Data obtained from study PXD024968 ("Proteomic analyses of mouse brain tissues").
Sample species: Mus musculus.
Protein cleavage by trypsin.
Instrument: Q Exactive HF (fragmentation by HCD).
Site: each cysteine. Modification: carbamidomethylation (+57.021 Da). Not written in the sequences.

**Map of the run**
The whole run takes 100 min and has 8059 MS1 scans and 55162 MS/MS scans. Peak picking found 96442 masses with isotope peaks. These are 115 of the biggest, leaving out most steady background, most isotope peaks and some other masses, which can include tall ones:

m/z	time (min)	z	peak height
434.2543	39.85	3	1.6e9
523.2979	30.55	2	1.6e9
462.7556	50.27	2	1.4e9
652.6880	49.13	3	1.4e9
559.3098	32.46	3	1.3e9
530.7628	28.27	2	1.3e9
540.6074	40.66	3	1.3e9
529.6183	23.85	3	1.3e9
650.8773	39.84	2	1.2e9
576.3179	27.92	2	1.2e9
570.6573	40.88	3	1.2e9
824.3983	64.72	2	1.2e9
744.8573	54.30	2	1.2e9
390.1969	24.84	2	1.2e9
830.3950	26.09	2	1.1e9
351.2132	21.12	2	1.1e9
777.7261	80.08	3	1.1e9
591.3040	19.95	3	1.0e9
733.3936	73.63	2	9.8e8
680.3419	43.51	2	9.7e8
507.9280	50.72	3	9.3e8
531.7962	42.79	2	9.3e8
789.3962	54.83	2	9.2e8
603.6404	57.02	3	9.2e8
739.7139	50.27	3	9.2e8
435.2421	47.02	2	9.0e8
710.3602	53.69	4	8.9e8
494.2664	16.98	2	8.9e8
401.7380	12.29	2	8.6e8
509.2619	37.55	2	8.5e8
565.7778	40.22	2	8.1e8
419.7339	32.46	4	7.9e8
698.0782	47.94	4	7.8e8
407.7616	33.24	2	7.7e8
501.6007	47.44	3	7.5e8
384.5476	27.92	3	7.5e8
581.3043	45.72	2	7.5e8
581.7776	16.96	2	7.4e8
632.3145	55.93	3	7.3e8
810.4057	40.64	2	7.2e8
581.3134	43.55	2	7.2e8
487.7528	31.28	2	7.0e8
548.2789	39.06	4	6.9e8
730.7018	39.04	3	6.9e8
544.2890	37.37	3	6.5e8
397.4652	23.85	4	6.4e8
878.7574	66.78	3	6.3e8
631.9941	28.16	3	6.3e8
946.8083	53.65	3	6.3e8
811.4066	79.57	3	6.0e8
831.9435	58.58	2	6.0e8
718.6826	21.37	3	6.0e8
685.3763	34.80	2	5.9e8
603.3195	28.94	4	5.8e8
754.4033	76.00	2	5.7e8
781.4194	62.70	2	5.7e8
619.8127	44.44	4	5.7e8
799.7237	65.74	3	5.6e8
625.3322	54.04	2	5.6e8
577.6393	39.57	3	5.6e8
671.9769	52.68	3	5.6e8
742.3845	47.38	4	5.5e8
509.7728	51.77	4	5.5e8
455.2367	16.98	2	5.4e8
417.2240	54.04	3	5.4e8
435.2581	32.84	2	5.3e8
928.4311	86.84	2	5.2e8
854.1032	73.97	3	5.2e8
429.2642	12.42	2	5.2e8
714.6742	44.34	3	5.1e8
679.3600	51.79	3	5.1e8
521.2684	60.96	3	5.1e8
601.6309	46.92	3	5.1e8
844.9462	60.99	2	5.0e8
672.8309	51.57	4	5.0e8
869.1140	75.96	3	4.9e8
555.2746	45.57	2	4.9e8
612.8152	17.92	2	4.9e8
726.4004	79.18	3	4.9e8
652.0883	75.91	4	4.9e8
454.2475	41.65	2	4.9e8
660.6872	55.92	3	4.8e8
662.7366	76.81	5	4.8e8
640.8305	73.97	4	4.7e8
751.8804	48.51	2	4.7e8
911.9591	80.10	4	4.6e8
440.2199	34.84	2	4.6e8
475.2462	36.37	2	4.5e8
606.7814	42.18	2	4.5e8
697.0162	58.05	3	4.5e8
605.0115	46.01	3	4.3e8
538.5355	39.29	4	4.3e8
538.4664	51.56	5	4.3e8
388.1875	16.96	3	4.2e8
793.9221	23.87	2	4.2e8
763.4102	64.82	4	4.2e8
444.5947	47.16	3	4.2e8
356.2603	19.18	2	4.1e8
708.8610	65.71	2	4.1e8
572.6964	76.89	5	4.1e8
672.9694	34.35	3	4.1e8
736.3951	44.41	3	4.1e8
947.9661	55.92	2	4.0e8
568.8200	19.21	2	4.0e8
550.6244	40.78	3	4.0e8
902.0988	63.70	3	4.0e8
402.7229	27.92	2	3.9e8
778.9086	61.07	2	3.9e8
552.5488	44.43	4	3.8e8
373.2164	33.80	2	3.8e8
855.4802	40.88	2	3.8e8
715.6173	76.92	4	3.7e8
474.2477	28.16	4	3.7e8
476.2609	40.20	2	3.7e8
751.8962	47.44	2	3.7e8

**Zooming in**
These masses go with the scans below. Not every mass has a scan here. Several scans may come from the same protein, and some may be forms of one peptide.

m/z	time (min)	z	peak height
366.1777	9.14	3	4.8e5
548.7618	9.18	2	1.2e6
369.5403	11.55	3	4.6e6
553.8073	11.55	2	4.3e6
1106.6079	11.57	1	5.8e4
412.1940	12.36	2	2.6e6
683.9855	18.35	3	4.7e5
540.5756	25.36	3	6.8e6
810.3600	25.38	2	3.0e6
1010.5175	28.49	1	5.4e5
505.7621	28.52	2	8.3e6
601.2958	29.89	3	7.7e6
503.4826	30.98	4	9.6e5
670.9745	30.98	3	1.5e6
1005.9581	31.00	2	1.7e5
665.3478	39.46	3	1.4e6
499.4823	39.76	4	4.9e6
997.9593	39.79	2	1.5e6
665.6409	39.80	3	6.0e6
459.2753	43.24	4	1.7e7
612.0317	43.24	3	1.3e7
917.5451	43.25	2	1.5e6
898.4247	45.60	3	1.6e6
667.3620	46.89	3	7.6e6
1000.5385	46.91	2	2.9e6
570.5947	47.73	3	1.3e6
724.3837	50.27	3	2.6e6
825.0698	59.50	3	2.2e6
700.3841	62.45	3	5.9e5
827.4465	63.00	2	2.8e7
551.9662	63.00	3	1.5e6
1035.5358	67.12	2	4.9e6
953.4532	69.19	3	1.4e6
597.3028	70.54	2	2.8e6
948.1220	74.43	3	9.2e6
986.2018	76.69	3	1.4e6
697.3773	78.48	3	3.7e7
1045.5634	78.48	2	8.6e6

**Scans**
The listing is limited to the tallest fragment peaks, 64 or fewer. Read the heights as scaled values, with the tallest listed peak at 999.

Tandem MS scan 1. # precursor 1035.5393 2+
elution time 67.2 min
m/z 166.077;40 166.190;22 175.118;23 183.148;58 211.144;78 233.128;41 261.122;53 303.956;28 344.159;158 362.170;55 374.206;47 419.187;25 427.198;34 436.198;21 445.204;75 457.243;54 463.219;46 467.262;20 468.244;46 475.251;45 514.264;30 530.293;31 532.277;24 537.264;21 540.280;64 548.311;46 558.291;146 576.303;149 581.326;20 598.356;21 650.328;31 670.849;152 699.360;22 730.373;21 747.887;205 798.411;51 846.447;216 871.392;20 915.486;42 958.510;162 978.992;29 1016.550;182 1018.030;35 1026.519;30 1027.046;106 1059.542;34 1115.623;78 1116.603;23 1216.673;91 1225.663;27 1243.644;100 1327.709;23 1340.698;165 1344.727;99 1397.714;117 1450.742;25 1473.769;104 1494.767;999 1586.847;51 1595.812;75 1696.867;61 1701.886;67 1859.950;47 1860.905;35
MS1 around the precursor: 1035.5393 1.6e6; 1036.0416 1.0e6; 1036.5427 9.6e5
Call: LPYTTPGPPSTPWVSNVTR (secure)
Protein: Titin (Ttn, A2ASS6)
Peaks accounted for:
175.118,y1
183.148,a2
211.144,b2
233.128,int. PY-CO
261.122,int. PY
344.159,int. PYT-H2O
362.170,int. PYT
374.206,b3
457.243,b4-H2O
463.219,int. PYTT
475.251,b4
537.264,int. PGPPST
548.311,a5
558.291,b5-H2O
576.303,b5
670.849,y12++
699.360,y13++
730.373,b7
747.887,y14++
798.411,y15++
958.510,y8
978.992,y18++
1026.519,prec-H2O++
1059.542,y9
1243.644,y11
1340.698,y12
1397.714,y13
1494.767,b14
1595.812,y15
1696.867,y16
Likely co-fragmented peptide: QLKDIEQTVGLPVTLTCR (2+), giving y3 436.198, b5 598.356, y5 650.328, y7 846.447, y9 1016.550, y10 1115.623, y11 1216.673, y12 1344.727, y13 1473.769, y14 1586.847, y15 1701.886

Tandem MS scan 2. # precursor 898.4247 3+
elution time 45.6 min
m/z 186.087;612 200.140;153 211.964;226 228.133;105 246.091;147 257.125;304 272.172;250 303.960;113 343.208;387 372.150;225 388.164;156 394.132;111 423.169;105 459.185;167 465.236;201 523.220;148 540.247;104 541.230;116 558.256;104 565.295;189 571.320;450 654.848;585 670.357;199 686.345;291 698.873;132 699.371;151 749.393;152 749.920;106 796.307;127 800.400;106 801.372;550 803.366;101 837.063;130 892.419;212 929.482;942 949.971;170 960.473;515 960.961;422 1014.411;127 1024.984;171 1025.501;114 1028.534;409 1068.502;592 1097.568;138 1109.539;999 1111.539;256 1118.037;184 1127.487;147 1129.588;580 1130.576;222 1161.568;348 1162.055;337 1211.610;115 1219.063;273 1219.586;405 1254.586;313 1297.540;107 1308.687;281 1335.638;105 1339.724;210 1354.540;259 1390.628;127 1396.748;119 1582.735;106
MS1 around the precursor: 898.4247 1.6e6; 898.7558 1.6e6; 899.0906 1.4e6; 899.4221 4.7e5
Call: NAADSVSEPSESTGPITVKDDVEAPR with a sodium ion in place of a proton (+21.982 Da) (unlocalised) (probable)
Protein: Titin (Ttn, A2ASS6)
Peaks accounted for:
186.087,b2
257.125,b3
272.172,y2
343.208,y3
372.150,b4
459.185,b5
465.236,y8++
540.247,b6-H2O
541.230,b6-NH3
558.256,b6
565.295,y10++
571.320,y5
670.357,y12++
686.345,y6
698.873,y13++
699.371,y13++ M+1
749.393,y14++
796.307,b8
801.372,y7
892.419,prec-H2O+++
929.482,y8
1024.984,y19++
1028.534,y9
1068.502,y20++
1109.539,y21-NH3++
1118.037,y21++
1129.588,y10
1161.568,y22++
1219.063,y23++
1254.586,y24++
1339.724,y12
1354.540,b14
1396.748,y13

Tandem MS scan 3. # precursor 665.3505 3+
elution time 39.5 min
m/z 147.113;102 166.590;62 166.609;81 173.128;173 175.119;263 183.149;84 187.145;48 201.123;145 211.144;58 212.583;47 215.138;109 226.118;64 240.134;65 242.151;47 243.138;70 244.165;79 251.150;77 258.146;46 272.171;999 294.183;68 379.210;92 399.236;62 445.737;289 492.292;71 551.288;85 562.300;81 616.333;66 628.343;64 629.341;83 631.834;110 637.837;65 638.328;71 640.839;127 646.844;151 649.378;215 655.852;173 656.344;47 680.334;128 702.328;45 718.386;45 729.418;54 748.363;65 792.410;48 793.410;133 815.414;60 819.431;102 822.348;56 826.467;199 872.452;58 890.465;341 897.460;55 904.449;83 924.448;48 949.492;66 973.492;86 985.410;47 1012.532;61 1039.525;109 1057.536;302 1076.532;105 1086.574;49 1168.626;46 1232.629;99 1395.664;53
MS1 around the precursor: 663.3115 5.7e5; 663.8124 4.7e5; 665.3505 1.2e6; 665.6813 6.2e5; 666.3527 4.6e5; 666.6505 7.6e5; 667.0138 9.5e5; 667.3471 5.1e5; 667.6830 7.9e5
Call: VTGVNKYGVGEPLESM(ox)AVK (probable)
Protein: Titin (Ttn, A2ASS6)
Peaks accounted for:
147.113,y1
173.128,a2
201.123,b2
240.134,b3-H2O
258.146,b3
399.236,int. GVNK
445.737,y8++
551.288,y5
616.333,y6-CH4SO
680.334,y6
729.418,y7-CH4SO
793.410,y7
819.431,b8
826.467,y8-CH4SO
872.452,y8-H2O
890.465,y8
897.460,y17++
924.448,b18++
1012.532,y10-CH4SO
1076.532,y10
1086.574,b11-H2O
1168.626,y12-CH4SO
1232.629,y12
1395.664,y13

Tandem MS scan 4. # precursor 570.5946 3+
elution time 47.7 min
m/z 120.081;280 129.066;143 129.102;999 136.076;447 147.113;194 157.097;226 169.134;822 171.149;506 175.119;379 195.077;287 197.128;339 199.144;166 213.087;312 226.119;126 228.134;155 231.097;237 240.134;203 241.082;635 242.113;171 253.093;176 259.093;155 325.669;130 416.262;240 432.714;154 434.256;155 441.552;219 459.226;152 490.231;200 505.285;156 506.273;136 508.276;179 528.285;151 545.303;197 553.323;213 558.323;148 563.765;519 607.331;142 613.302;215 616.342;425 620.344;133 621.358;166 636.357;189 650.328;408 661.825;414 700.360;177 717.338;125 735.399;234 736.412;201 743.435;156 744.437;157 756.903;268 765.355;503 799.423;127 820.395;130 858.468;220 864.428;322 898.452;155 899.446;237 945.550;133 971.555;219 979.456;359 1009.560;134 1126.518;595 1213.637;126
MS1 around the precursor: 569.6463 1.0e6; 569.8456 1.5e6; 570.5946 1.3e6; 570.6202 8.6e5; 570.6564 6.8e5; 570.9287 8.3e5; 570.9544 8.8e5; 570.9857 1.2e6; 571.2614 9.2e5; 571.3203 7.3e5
Call: EEEPVFDVDSEMRK (secure)
Protein: Titin (Ttn, A2ASS6)
Peaks accounted for:
120.081,imm(F)
129.102,y1-H2O
147.113,y1
231.097,a2
241.082,b2-H2O
259.093,b2
325.669,y5++
432.714,y7++
434.256,y3
441.552,y11+++
459.226,int. PVFD
490.231,y8++
563.765,y9++
613.302,y10++
650.328,y5
661.825,y11++
717.338,y12-H2O++
765.355,y6
864.428,y7
979.456,y8
1126.518,y9

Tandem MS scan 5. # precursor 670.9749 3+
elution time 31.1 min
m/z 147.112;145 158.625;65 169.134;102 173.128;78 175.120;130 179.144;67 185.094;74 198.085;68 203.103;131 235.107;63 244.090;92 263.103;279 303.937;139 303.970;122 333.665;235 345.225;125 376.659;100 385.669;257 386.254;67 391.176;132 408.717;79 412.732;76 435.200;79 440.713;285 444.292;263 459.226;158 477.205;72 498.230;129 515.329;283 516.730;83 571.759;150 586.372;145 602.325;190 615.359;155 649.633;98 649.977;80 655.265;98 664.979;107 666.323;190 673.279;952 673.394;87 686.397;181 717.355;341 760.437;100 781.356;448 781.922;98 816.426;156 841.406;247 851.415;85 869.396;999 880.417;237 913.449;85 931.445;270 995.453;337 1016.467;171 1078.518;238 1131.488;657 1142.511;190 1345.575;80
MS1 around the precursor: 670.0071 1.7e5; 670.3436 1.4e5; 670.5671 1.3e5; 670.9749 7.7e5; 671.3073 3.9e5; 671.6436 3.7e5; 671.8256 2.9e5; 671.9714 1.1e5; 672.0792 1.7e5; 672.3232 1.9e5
Call: EREEEPVFDVDSEM(ox)RK (secure)
Protein: Titin (Ttn, A2ASS6)
Peaks accounted for:
147.112,y1
235.107,int. FD-CO
263.103,int. FD
333.665,y5++
376.659,b6-H2O++
385.669,b6++
386.254,y3-CH4SO
391.176,y6++
435.200,b7++
440.713,y7++
459.226,int. PVFD
498.230,y8++
571.759,y9++
602.325,y5-CH4SO
655.265,b5-H2O
666.323,y5
673.279,b5
717.355,y6-CH4SO
781.356,y6
841.406,a7
869.396,b7
880.417,y7
931.445,y8-CH4SO
995.453,y8
1016.467,b8
1078.518,y9-CH4SO
1131.488,b9
1142.511,y9
1345.575,b11

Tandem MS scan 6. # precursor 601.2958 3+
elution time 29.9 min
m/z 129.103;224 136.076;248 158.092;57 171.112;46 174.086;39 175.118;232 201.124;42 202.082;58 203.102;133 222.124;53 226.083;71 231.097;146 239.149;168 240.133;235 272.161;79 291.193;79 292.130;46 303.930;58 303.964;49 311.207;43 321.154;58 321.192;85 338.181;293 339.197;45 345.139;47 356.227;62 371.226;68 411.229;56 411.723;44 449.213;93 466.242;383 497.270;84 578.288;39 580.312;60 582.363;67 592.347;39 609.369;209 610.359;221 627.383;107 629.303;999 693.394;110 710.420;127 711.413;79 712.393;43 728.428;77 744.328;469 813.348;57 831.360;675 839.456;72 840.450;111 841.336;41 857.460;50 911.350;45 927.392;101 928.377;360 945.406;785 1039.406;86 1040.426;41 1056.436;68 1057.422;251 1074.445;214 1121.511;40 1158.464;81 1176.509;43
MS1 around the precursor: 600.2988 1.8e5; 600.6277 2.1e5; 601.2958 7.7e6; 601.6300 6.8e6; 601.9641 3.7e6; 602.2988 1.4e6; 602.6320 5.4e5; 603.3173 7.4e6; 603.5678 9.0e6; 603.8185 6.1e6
Call: QKVTGLTENSDYQYR (secure)
Protein: Titin (Ttn, A2ASS6)
Peaks accounted for:
136.076,imm(Y)
158.092,y1-NH3
171.112,int. GL
174.086,int. NS-CO
175.118,y1
201.124,int. VT
202.082,int. NS
203.102,int. TE-CO
231.097,int. TE
239.149,b2-H2O
240.133,b2-NH3
272.161,int. TGL
292.130,int. YQ
321.154,y2-NH3
338.181,y2
345.139,int. TEN
356.227,b3
371.226,int. VTGL
449.213,y3-NH3
466.242,y3
497.270,b5-NH3
578.288,b11-H2O++
609.369,b6-H2O
610.359,b6-NH3
627.383,b6
629.303,y4
710.420,b7-H2O
728.428,b7
744.328,y5
813.348,y6-H2O
831.360,y6
839.456,b8-H2O
840.450,b8-NH3
927.392,y7-H2O
928.377,y7-NH3
945.406,y7
1056.436,y8-H2O
1057.422,y8-NH3
1074.445,y8
1158.464,y9-NH3

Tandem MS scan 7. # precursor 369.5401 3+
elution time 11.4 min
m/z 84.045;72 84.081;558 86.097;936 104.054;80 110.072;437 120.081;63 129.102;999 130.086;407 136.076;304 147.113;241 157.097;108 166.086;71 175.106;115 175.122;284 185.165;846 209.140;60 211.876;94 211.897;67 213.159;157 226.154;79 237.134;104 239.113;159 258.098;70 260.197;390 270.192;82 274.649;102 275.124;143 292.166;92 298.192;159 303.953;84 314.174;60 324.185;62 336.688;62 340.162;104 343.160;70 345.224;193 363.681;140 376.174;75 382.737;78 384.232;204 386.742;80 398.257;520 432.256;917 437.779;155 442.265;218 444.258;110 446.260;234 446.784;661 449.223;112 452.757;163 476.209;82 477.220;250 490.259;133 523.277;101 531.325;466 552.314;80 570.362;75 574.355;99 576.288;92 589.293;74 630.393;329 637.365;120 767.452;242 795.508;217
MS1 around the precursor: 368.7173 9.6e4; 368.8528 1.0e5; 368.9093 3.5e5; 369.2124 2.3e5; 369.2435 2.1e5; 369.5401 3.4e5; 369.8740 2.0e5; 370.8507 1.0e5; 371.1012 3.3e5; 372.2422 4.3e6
Call: TTHHVVSGLR (secure)
Protein: Titin (Ttn, A2ASS6)
Peaks accounted for:
86.097,imm(L/I)
110.072,imm(H)
175.106,a2
175.122,y1
239.113,b4++
270.192,y2-H2O
340.162,b3
345.224,y3
376.174,int. THH
384.232,y7++
432.256,y4
449.223,a4
452.757,y8++
477.220,b4
531.325,y5
576.288,b5
630.393,y6
767.452,y7

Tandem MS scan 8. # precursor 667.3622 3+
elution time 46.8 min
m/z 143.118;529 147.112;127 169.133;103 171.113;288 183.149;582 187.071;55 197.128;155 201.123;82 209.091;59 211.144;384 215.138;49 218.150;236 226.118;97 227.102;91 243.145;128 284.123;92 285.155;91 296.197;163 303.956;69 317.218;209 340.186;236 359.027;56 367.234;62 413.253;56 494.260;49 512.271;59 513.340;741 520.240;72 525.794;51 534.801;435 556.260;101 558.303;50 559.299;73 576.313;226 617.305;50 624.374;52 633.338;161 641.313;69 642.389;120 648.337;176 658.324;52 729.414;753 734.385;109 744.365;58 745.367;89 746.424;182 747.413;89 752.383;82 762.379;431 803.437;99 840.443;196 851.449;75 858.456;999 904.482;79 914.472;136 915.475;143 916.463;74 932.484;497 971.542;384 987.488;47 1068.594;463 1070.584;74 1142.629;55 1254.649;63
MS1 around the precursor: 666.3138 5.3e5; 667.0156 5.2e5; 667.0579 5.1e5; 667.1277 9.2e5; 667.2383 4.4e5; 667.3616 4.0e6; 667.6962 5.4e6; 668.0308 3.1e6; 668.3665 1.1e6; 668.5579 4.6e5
Call: AVNKYGIGEPLESEPVVAK (secure)
Protein: Titin (Ttn, A2ASS6)
Peaks accounted for:
143.118,a2
147.112,y1
169.133,int. PV-CO
171.113,b2
183.149,int. PL-CO
187.071,int. GE
197.128,int. PV
201.123,y2-NH3
209.091,int. EP-H2O
211.144,int. PL
218.150,y2
227.102,int. EP
243.145,int. NK
284.123,int. GEP
285.155,b3
296.197,int. PVV
317.218,y3
340.186,int. EPL
367.234,int. PVVA
413.253,b4
513.340,y5
525.794,y10-H2O++
534.801,y10++
556.260,int. PLESE
558.303,b5-H2O
576.313,b5
624.374,y6-H2O
633.338,b6
642.389,y6
729.414,y7
744.365,b14++
746.424,b7
803.437,b8
840.443,y8-H2O
858.456,y8
914.472,b9-H2O
915.475,b9-H2O M+1
932.484,b9
971.542,y9
1068.594,y10
1142.629,b11
1254.649,y12

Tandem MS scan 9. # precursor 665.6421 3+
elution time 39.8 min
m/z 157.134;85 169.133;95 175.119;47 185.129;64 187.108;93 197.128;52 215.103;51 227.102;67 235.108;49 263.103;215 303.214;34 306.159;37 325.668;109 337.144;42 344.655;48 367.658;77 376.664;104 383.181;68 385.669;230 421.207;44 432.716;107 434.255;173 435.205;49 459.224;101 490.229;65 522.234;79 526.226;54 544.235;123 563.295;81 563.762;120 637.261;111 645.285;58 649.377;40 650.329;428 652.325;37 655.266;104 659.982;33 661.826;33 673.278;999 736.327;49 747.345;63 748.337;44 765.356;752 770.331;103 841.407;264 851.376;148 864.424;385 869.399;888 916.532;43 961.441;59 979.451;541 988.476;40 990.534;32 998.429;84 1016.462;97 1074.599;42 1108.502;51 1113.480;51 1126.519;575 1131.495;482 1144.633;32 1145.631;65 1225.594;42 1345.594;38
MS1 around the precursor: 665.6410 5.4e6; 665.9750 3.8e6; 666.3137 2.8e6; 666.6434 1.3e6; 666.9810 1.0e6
Against scan 5, the neutral mass is about 16.00 Da lighter. The peaks in common include scan 5's b5, b6++, b7, b7++, b8, b9 and b11. Moved by the same mass, divided by the ion's charge: that scan's y5 to 650.329, y5++ to 325.668, y6 to 765.356, y6++ to 383.181, y7 to 864.424.
Call: EREEEPVFDVDSEMRK (secure)
Protein: Titin (Ttn, A2ASS6)
Peaks accounted for:
169.133,int. PV-CO
187.108,int. DV-CO
197.128,int. PV
215.103,int. DV
227.102,int. EP
235.108,int. FD-CO
263.103,int. FD
303.214,y2
325.668,y5++
337.144,b5++
376.664,b6-H2O++
383.181,y6++
385.669,b6++
432.716,y7++
434.255,y3
435.205,b7++
459.224,int. PVFD
490.229,y8++
526.226,b4-H2O
544.235,b4
563.295,y4
563.762,y9++
645.285,a5
650.329,y5
655.266,b5-H2O
661.826,y11++
673.278,b5
747.345,y6-H2O
765.356,y6
770.331,b6
841.407,a7
864.424,y7
869.399,b7
961.441,y8-H2O
979.451,y8
988.476,a8
1016.462,b8
1108.502,y9-H2O
1113.480,b9-H2O
1126.519,y9
1131.495,b9
1225.594,y10
1345.594,b11

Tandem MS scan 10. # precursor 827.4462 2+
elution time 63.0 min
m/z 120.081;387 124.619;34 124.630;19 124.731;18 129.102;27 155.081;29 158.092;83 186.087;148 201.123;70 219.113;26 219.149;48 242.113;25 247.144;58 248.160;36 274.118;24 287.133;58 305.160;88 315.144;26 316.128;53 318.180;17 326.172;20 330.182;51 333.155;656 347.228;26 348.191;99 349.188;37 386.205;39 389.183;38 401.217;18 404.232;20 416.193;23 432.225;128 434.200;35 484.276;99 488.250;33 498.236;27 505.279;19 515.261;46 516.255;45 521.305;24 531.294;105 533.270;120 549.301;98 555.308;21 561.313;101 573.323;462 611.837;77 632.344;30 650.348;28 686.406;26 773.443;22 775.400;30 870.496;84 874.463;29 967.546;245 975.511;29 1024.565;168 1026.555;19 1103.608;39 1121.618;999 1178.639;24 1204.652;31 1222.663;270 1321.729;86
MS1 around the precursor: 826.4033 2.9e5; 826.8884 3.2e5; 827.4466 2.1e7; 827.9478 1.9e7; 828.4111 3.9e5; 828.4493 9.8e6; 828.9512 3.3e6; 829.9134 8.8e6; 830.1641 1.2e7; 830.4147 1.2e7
Call: NAFVTPGPPSIPEVTK (secure)
Protein: Titin (Ttn, A2ASS6)
Peaks accounted for:
120.081,imm(F)
129.102,y1-H2O
155.081,int. PG
158.092,a2
186.087,b2
201.123,int. VT
219.113,int. AF
219.149,int. FV-CO
247.144,int. FV
248.160,y2
305.160,a3
315.144,b3-H2O
316.128,b3-NH3
318.180,int. AFV
326.172,int. PEV
330.182,int. FVT-H2O
333.155,b3
347.228,y3
348.191,int. FVT
349.188,int. PGPP
404.232,a4
432.225,b4
484.276,y9++
505.279,a5
515.261,b5-H2O
533.270,b5
549.301,int. PGPPSI
555.308,y5-H2O
561.313,y11++
573.323,y5
611.837,y12++
686.406,y6
773.443,y7
870.496,y8
967.546,y9
1024.565,y10
1103.608,y11-H2O
1121.618,y11
1204.652,y12-H2O
1222.663,y12
1321.729,y13

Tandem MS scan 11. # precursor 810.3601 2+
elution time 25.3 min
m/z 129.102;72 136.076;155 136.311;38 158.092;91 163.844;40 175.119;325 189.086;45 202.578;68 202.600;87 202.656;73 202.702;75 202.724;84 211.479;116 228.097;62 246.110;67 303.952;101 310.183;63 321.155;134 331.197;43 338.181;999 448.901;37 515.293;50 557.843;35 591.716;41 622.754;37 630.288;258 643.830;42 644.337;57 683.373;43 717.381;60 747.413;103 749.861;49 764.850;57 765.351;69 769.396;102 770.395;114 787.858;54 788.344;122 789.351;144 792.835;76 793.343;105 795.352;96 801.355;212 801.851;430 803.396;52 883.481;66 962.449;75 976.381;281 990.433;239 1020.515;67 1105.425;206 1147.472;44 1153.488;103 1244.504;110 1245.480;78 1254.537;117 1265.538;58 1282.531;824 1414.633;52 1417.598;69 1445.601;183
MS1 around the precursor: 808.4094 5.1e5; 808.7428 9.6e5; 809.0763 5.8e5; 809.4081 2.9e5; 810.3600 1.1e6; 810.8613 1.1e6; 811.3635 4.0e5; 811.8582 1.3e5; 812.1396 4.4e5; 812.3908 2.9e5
Call: STGLREGCEYEYR (secure)
Protein: Titin (Ttn, A2ASS6)
Peaks accounted for:
136.076,imm(Y)
158.092,y1-NH3
175.119,y1
189.086,b2
228.097,b3-H2O
246.110,b3
321.155,y2-NH3
338.181,y2
515.293,b5
622.754,y9-NH3++
630.288,y4
644.337,b6
801.355,prec-H2O++
801.851,prec-NH3++
976.381,y7
990.433,b9
1105.425,y8
1153.488,b10
1244.504,y9-NH3
1254.537,a11
1282.531,b11
1417.598,a12
1445.601,b12

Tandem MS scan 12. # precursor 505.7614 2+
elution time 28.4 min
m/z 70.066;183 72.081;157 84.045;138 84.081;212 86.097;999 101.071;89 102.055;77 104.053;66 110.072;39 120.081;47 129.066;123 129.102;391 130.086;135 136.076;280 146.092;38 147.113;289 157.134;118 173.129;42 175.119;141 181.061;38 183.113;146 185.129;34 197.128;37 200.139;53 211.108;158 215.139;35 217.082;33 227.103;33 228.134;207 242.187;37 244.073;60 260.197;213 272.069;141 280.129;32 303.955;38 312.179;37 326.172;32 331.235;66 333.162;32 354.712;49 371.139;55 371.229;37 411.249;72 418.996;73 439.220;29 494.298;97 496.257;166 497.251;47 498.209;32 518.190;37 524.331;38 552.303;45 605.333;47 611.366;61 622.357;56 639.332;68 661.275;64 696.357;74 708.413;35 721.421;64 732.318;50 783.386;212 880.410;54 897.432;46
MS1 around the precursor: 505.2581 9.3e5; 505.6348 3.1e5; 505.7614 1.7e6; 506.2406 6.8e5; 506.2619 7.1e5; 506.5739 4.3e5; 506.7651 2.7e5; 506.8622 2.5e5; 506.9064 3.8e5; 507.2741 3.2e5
Call: LNSGSYELK (secure)
Protein: Titin (Ttn, A2ASS6)
Peaks accounted for:
84.045,imm(E-H2O)
84.081,imm(K-NH3)
86.097,imm(L/I)
102.055,imm(E)
129.102,y1-H2O
130.086,y1-NH3
136.076,imm(Y)
147.113,y1
200.139,a2
211.108,b2-NH3
228.134,b2
242.187,y2-H2O
260.197,y2
371.229,y3-H2O
497.251,prec-NH3++
552.303,y4
639.332,y5
696.357,y6
783.386,y7
880.410,y8-NH3
897.432,y8
Likely co-fragmented peptide: QCVQYALK (2+), giving y3 331.235, y4 494.298, y5 622.357, y6 721.421

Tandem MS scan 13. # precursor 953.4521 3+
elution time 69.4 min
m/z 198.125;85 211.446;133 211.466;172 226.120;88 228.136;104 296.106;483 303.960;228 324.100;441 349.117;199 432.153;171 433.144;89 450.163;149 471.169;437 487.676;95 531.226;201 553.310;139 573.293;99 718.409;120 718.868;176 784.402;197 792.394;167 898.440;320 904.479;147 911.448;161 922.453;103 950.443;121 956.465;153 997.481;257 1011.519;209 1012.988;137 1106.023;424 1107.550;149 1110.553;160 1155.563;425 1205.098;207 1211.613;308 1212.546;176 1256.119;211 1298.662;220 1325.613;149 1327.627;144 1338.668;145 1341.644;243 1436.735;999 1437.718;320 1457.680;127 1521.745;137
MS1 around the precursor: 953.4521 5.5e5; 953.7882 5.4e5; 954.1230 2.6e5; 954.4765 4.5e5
Call: NSM(ox)TVVWDRPTVDGGSEINGYFLER (probable)
Protein: Titin (Ttn, A2ASS6)
Peaks accounted for:
349.117,b3
432.153,b4-H2O
433.144,b4-NH3
450.163,b4
531.226,b5-H2O
784.402,y6
898.440,y7
1011.519,y8
1012.988,y18++
1106.023,y19++
1155.563,y20++
1205.098,y21++
1212.546,b22-H2O++
1341.644,y12
Likely co-fragmented peptide: CYFPQTITQEYESIK (2+), giving b2 324.100, b3 471.169, y8 997.481, y10 1211.613, y12 1436.735

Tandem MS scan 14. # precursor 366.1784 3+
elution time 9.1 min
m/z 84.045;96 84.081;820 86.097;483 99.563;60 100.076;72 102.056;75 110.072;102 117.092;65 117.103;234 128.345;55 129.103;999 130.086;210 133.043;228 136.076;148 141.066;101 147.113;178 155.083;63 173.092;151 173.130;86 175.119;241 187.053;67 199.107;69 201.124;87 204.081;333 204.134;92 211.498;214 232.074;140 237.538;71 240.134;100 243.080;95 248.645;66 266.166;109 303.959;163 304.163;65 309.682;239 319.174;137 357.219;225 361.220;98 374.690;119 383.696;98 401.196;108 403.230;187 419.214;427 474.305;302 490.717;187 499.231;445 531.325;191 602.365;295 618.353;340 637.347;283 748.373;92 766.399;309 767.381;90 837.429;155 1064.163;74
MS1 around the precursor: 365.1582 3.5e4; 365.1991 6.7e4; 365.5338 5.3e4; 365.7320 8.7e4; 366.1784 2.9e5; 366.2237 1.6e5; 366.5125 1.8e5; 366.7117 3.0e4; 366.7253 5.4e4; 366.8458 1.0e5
Call: VCAENRYGK (secure)
Protein: Titin (Ttn, A2ASS6)
Peaks accounted for:
84.045,imm(E-H2O)
84.081,imm(K-NH3)
102.056,imm(E)
129.103,y1-H2O
130.086,y1-NH3
133.043,imm(C(cam))
136.076,imm(Y)
147.113,y1
204.134,y2
319.174,y5++
374.690,y6-H2O++
383.696,y6++
419.214,y7++
490.717,y8-NH3++
499.231,y8++
637.347,y5
748.373,y6-H2O
837.429,y7

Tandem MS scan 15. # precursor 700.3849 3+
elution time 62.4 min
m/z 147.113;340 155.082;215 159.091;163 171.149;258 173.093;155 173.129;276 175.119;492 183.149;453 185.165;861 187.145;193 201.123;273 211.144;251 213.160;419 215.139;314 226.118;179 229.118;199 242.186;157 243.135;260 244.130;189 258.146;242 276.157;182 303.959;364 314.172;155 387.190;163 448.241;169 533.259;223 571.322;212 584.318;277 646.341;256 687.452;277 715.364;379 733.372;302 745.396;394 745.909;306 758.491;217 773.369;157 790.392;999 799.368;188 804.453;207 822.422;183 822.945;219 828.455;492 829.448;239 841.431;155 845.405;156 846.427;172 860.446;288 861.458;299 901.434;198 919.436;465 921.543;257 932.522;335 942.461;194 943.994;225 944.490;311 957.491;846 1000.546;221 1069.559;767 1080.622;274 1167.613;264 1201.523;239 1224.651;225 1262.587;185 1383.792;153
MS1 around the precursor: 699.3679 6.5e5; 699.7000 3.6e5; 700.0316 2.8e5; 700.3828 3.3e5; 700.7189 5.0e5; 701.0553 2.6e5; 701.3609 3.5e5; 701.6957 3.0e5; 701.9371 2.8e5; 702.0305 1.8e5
Call: VLDKPGPPAGPLEIN(-nh3)GLTAEK (favoured)
Protein: Titin (Ttn, A2ASS6), if the peptide is right
Peaks accounted for:
147.113,y1
185.165,a2
213.160,b2
226.118,int. PAG
258.146,y2-H2O
276.157,y2
448.241,y4
584.318,y11++
715.364,y7
745.396,y15++
828.455,y8
932.522,b10
943.994,y19++
944.490,y19++ M+1
957.491,y9
1000.546,y20++
1224.651,y12

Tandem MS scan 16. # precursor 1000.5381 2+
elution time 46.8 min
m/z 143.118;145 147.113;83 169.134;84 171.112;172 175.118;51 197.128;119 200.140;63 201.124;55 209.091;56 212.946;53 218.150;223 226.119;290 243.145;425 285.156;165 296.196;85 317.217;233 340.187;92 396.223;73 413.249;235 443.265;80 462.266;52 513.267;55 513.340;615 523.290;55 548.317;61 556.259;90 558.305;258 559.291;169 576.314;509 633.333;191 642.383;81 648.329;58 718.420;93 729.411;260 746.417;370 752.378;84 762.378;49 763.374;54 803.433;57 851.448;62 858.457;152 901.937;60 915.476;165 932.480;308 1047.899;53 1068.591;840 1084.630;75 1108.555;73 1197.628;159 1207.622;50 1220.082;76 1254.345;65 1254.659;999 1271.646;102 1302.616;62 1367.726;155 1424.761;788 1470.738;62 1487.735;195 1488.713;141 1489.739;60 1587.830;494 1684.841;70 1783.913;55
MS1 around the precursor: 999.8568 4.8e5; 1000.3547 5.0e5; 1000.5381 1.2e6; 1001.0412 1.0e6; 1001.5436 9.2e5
The same neutral mass as scan 8, at another charge and at about the same time. Recurring here: that scan's y2, y3, y5, y6, y7, y8, y10 and y12.
Call: AVNKYGIGEPLESEPVVAK (secure)
Protein: Titin (Ttn, A2ASS6)
Peaks accounted for:
143.118,a2
147.113,y1
169.134,int. PV-CO
171.112,b2
197.128,int. PV
200.140,y2-H2O
201.124,y2-NH3
218.150,y2
243.145,int. NK
285.156,b3
296.196,int. PVV
317.217,y3
340.187,int. EPL
396.223,b4-NH3
413.249,b4
513.340,y5
548.317,a5
556.259,int. PLESE
558.305,b5-H2O
559.291,b5-NH3
576.314,b5
633.333,b6
642.383,y6
718.420,a7
729.411,y7
746.417,b7
803.433,b8
858.457,y8
915.476,y17++
932.480,b9
1068.591,y10
1197.628,y11
1254.659,y12
1271.646,b12
1367.726,y13
1424.761,y14
1487.735,b14
1587.830,y15

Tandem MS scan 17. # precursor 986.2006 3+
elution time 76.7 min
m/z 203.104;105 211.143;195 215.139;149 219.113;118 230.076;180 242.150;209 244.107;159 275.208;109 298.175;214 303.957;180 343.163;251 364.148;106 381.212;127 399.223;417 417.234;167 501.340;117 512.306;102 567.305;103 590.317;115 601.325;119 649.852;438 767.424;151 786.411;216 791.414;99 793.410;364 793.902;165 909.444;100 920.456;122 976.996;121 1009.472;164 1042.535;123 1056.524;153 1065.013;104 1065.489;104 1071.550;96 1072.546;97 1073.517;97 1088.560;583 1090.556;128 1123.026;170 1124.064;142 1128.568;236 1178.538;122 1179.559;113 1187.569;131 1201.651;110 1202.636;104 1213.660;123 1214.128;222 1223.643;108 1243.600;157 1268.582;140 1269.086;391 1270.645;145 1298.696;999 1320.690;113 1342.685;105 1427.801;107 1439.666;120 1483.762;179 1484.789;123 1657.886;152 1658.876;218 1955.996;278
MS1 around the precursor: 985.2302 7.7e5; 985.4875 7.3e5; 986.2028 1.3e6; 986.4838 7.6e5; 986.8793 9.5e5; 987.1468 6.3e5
Call: TTITIGWVKPLFDGGAPITGYTVEYKK with an M+1 precursor (secure)
Protein: Titin (Ttn, A2ASS6)
Peaks accounted for:
203.104,b2
211.143,int. PL
215.139,int. TI
230.076,int. DGG
244.107,int. GW
275.208,y2
298.175,b3-H2O
399.223,b4-H2O
417.234,b4
512.306,b5-H2O
567.305,y4
601.325,y10++
649.852,y11++
767.424,y6
1071.550,y9-NH3
1072.546,y9-NH3 M+1
1088.560,y9
1201.651,y10
1213.660,y22++
1298.696,y11
1320.690,y24++
1427.801,y26++
1483.762,y14
1657.886,b16
1658.876,b16 M+1
1955.996,y18

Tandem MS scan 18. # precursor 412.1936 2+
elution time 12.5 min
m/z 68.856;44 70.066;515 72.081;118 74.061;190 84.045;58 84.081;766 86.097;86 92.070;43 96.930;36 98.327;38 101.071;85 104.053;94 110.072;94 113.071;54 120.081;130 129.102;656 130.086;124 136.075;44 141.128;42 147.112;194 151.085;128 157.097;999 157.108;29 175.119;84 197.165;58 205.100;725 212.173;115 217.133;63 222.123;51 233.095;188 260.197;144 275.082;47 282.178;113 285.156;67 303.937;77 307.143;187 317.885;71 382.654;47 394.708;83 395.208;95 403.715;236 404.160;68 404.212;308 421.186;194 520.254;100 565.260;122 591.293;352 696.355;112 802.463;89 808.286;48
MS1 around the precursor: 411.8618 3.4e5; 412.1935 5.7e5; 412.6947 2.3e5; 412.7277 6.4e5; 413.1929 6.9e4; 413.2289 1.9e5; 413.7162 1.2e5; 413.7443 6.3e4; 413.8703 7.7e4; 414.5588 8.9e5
Call: TMAVNCK (secure)
Protein: Titin (Ttn, A2ASS6)
Peaks accounted for:
72.081,imm(V)
74.061,a1
84.081,imm(K-NH3)
104.053,imm(M)
129.102,y1-H2O
130.086,y1-NH3
147.112,y1
205.100,a2
233.095,b2
285.156,int. AVN
307.143,y2
404.160,y3-NH3
421.186,y3
520.254,y4
591.293,y5

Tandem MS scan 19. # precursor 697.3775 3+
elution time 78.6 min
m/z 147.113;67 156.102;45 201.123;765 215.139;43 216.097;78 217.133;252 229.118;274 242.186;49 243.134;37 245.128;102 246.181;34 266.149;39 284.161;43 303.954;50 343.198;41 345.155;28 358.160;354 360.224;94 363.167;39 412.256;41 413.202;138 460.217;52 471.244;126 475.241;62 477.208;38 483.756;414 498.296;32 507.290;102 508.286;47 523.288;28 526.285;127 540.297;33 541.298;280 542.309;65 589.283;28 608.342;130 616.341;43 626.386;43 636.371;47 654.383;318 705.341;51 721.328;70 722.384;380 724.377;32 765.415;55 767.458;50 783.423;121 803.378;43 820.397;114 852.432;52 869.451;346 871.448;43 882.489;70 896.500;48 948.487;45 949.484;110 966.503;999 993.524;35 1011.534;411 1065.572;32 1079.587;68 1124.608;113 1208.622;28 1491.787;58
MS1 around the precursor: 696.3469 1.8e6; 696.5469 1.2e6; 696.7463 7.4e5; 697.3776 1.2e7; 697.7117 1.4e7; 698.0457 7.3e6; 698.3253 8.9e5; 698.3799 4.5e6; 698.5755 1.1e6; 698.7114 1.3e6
Call: DIEIKPSVELPFNTFNVK (secure)
Protein: Titin (Ttn, A2ASS6)
Peaks accounted for:
147.113,y1
201.123,a2
215.139,int. IE-CO
216.097,int. NT
217.133,int. PF-CO
229.118,b2
242.186,int. IK
243.134,int. IE
245.128,int. PF
246.181,y2
266.149,int. PSV-H2O
284.161,int. PSV
343.198,y3-NH3
345.155,int. FNT-H2O
358.160,b3
360.224,y3
363.167,int. FNT
412.256,int. KPSV
413.202,int. PSVE
460.217,int. PFNT
471.244,b4
475.241,y8-NH3++
477.208,int. NTFN
483.756,y8++
507.290,y4
526.285,int. PSVEL
540.297,y9++
608.342,y5
721.328,int. PFNTFN
722.384,y6
765.415,b7-H2O
783.423,b7
852.432,y7-NH3
869.451,y7
882.489,b8
948.487,y8-H2O
949.484,y8-NH3
966.503,y8
993.524,b9-H2O
1011.534,b9
1079.587,y9
1208.622,y10
1491.787,y13

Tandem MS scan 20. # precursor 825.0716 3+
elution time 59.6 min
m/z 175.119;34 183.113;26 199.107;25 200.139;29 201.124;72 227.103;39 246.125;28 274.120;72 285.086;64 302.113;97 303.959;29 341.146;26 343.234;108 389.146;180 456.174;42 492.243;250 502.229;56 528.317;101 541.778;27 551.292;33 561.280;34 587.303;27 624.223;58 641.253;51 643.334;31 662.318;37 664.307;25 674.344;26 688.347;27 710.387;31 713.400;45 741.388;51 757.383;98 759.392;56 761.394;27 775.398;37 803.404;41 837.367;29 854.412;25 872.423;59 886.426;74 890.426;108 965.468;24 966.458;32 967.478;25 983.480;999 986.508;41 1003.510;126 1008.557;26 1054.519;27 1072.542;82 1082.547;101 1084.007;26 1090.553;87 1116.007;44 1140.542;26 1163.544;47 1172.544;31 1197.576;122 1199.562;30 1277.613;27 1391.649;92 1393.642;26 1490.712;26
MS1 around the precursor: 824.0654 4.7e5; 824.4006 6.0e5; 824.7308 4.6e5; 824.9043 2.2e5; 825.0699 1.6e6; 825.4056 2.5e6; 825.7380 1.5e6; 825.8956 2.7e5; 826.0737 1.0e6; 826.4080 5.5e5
Call: EVTKETAMLSWDVPENDGGAPVK (secure)
Protein: Titin (Ttn, A2ASS6)
Peaks accounted for:
199.107,int. PE-CO
201.124,a2
227.103,int. PE
246.125,int. SW-CO
274.120,int. SW
302.113,int. WD
341.146,int. PEN
343.234,y3
389.146,int. SWD
456.174,int. PEND
492.243,y10++
502.229,int. LSWD
528.317,y6
541.778,y11++
587.303,b5
643.334,y7
688.347,b6
757.383,y8
759.392,b7
872.423,b8-H2O
886.426,y9
890.426,b8
965.468,y10-H2O
966.458,y10-NH3
983.480,y10
1003.510,b9
1072.542,b10-H2O
1082.547,y11
1090.553,b10
1197.576,y12
1391.649,b12
1490.712,b13

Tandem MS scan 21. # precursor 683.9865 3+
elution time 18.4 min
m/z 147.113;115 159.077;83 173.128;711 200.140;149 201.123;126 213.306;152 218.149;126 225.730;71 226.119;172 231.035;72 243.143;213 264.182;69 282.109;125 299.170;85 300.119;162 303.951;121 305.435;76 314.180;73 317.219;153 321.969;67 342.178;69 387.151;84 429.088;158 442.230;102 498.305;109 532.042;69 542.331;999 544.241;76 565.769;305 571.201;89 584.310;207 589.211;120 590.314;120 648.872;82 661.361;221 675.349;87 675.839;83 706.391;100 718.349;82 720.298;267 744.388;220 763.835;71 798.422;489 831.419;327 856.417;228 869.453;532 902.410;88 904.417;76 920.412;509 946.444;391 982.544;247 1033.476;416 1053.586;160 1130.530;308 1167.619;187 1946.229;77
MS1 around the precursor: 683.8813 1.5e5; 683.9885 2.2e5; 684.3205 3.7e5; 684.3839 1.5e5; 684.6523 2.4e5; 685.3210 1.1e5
Call: SLNKM(ox)GASDPSDSSDPQVAK (secure)
Protein: Titin (Ttn, A2ASS6)
Peaks accounted for:
147.113,y1
159.077,int. AS
173.128,a2
201.123,b2
218.149,y2
226.119,int. PQ
243.143,int. NK
282.109,int. SDP-H2O
299.170,int. QVA
300.119,int. SDP
317.219,y3
387.151,int. SDPS
542.331,y5
544.241,b11-NH3++
565.769,y11++
589.211,int. PSDSSD
718.349,b7
744.388,y7
831.419,y8
856.417,b9-CH4SO
902.410,b9-H2O
920.412,b9
946.444,y9
1033.476,y10
1130.530,y11
Likely co-fragmented peptide: AKNALAHALQSSR (2+), giving b2 200.140, b3 314.180, b5 498.305, y6 661.361, y7 798.422, y8 869.453, y9 982.544, y11 1167.619

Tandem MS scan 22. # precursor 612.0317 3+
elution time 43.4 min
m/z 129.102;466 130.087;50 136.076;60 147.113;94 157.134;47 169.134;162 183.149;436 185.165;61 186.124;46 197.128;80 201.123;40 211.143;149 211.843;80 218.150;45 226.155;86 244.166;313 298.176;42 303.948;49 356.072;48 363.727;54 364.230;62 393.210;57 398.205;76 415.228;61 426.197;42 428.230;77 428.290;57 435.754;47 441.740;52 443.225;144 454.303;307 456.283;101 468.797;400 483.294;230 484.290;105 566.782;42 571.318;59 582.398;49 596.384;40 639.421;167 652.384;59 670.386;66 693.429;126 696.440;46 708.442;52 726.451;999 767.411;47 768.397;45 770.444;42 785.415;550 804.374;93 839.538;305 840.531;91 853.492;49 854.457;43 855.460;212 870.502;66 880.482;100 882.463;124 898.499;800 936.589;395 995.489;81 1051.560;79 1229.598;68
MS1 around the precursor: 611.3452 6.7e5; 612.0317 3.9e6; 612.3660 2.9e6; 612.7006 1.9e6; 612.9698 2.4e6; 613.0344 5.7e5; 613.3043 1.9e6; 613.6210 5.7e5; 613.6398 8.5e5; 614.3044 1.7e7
Call: AGSNLKVDIPISGKPLPK (secure)
Protein: Titin (Ttn, A2ASS6)
Peaks accounted for:
129.102,y1-H2O
130.087,y1-NH3
147.113,y1
183.149,int. IP-CO
186.124,int. GK
201.123,int. IS
211.143,int. IP
226.155,y2-H2O
244.166,y2
298.176,int. PIS
363.727,y7++
393.210,b8++
415.228,a5
426.197,b5-NH3
443.225,b5
454.303,y4
456.283,int. LKVD
468.797,y9++
483.294,int. PISGK
571.318,b6
582.398,y5
639.421,y6
652.384,b7-H2O
670.386,b7
696.440,y13++
708.442,y7-H2O
726.451,y7
767.411,b8-H2O
785.415,b8
839.538,y8
870.502,a9
880.482,b9-H2O
898.499,b9
936.589,y9

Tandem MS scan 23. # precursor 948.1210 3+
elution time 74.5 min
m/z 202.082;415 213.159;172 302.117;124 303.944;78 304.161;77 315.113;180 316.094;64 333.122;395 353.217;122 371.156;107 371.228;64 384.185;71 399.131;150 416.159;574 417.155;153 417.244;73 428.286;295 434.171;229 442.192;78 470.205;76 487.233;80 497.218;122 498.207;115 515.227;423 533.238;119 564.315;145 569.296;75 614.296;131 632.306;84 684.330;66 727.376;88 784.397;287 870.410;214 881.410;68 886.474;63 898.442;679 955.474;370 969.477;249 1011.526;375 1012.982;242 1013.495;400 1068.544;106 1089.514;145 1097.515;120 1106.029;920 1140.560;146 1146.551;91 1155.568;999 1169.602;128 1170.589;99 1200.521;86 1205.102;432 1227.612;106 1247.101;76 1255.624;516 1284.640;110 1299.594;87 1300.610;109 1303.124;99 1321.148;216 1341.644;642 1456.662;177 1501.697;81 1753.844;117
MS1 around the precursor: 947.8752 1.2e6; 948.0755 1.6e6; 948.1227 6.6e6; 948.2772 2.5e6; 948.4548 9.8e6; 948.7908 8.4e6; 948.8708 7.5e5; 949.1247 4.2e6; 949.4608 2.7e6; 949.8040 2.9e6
Against scan 13, this peptide measures about 15.99 Da lighter. Shared peaks include scan 13's y6, y7, y8, y12, y18++, y19++, y20++ and y21++. Moved by the same mass: scan 13's b3 to 333.122, b4 to 434.171.
Call: NSMTVVWDRPTVDGGSEINGYFLER (secure)
Protein: Titin (Ttn, A2ASS6)
Peaks accounted for:
202.082,b2
304.161,y2
315.113,b3-H2O
316.094,b3-NH3
333.122,b3
384.185,y6-NH3++
416.159,b4-H2O
417.244,y3
434.171,b4
515.227,b5-H2O
533.238,b5
564.315,y4
614.296,y10++
632.306,b6
727.376,y5
784.397,y6
881.410,y7-NH3
898.442,y7
955.474,y17++
1011.526,y8
1012.982,y18++
1089.514,b9
1097.515,y19-NH3++
1106.029,y19++
1140.560,y9
1146.551,y20-H2O++
1155.568,y20++
1205.102,y21++
1227.612,y10
1247.101,y22-NH3++
1255.624,y22++
1284.640,y11
1321.148,y23++
1341.644,y12
1456.662,y13
1501.697,b13
1753.844,y16

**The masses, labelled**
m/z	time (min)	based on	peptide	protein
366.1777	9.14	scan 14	VCAENRYGK	Ttn
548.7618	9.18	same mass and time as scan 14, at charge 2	VCAENRYGK	Ttn
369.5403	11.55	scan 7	TTHHVVSGLR	Ttn
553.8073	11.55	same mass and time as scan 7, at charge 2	TTHHVVSGLR	Ttn
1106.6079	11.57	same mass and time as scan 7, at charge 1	TTHHVVSGLR	Ttn
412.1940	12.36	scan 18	TMAVNCK	Ttn
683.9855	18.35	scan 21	SLNKM(ox)GASDPSDSSDPQVAK	Ttn
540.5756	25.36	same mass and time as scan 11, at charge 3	STGLREGCEYEYR	Ttn
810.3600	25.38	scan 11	STGLREGCEYEYR	Ttn
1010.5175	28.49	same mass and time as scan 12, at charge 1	LNSGSYELK	Ttn
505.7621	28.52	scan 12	LNSGSYELK	Ttn
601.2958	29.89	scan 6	QKVTGLTENSDYQYR	Ttn
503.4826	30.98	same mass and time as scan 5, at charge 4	EREEEPVFDVDSEM(ox)RK	Ttn
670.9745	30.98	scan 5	EREEEPVFDVDSEM(ox)RK	Ttn
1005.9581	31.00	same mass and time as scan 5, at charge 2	EREEEPVFDVDSEM(ox)RK	Ttn
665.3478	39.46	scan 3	VTGVNKYGVGEPLESM(ox)AVK	Ttn
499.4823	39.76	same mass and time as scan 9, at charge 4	EREEEPVFDVDSEMRK	Ttn
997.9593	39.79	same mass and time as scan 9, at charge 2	EREEEPVFDVDSEMRK	Ttn
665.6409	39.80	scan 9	EREEEPVFDVDSEMRK	Ttn
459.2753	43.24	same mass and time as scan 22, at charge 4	AGSNLKVDIPISGKPLPK	Ttn
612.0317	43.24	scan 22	AGSNLKVDIPISGKPLPK	Ttn
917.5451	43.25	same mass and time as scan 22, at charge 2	AGSNLKVDIPISGKPLPK	Ttn
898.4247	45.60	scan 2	NAADSVSEPSESTGPITVKDDVEAPR + a sodium ion in place of a proton (+21.982 Da) (site open)	Ttn
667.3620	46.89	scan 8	AVNKYGIGEPLESEPVVAK	Ttn
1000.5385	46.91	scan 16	AVNKYGIGEPLESEPVVAK	Ttn
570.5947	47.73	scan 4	EEEPVFDVDSEMRK	Ttn
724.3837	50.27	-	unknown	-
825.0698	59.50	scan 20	EVTKETAMLSWDVPENDGGAPVK	Ttn
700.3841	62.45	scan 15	VLDKPGPPAGPLEIN(-nh3)GLTAEK (uncertain)	Ttn, if the peptide is right
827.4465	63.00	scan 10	NAFVTPGPPSIPEVTK	Ttn
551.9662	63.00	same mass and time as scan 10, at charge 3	NAFVTPGPPSIPEVTK	Ttn
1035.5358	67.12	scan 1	LPYTTPGPPSTPWVSNVTR	Ttn
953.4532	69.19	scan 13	NSM(ox)TVVWDRPTVDGGSEINGYFLER	Ttn
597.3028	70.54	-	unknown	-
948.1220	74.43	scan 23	NSMTVVWDRPTVDGGSEINGYFLER	Ttn
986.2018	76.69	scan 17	TTITIGWVKPLFDGGAPITGYTVEYKK with an M+1 precursor	Ttn
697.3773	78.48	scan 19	DIEIKPSVELPFNTFNVK	Ttn
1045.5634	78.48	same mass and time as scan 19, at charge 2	DIEIKPSVELPFNTFNVK	Ttn

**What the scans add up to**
- Scans 1, 2, 3, 4, 5, 6, 7, 8, 9, 10, 11, 12, 13, 14, 16, 17, 18, 19, 20, 21, 22 and 23: 19 peptides of Titin (Ttn, A2ASS6). These scans cover residues 27179-27196, 27350-27358, 27552-27577, 27661-27667, 27746-27764, 27833-27845, 27887-27913, 27948-27983, 28077-28099, 28218-28227, 28279-28296, 28454-28472, 28727-28735, 28831-28865, 28869-28893 and 28914-28928 of its 35213 residues. Scan 15 may belong here too.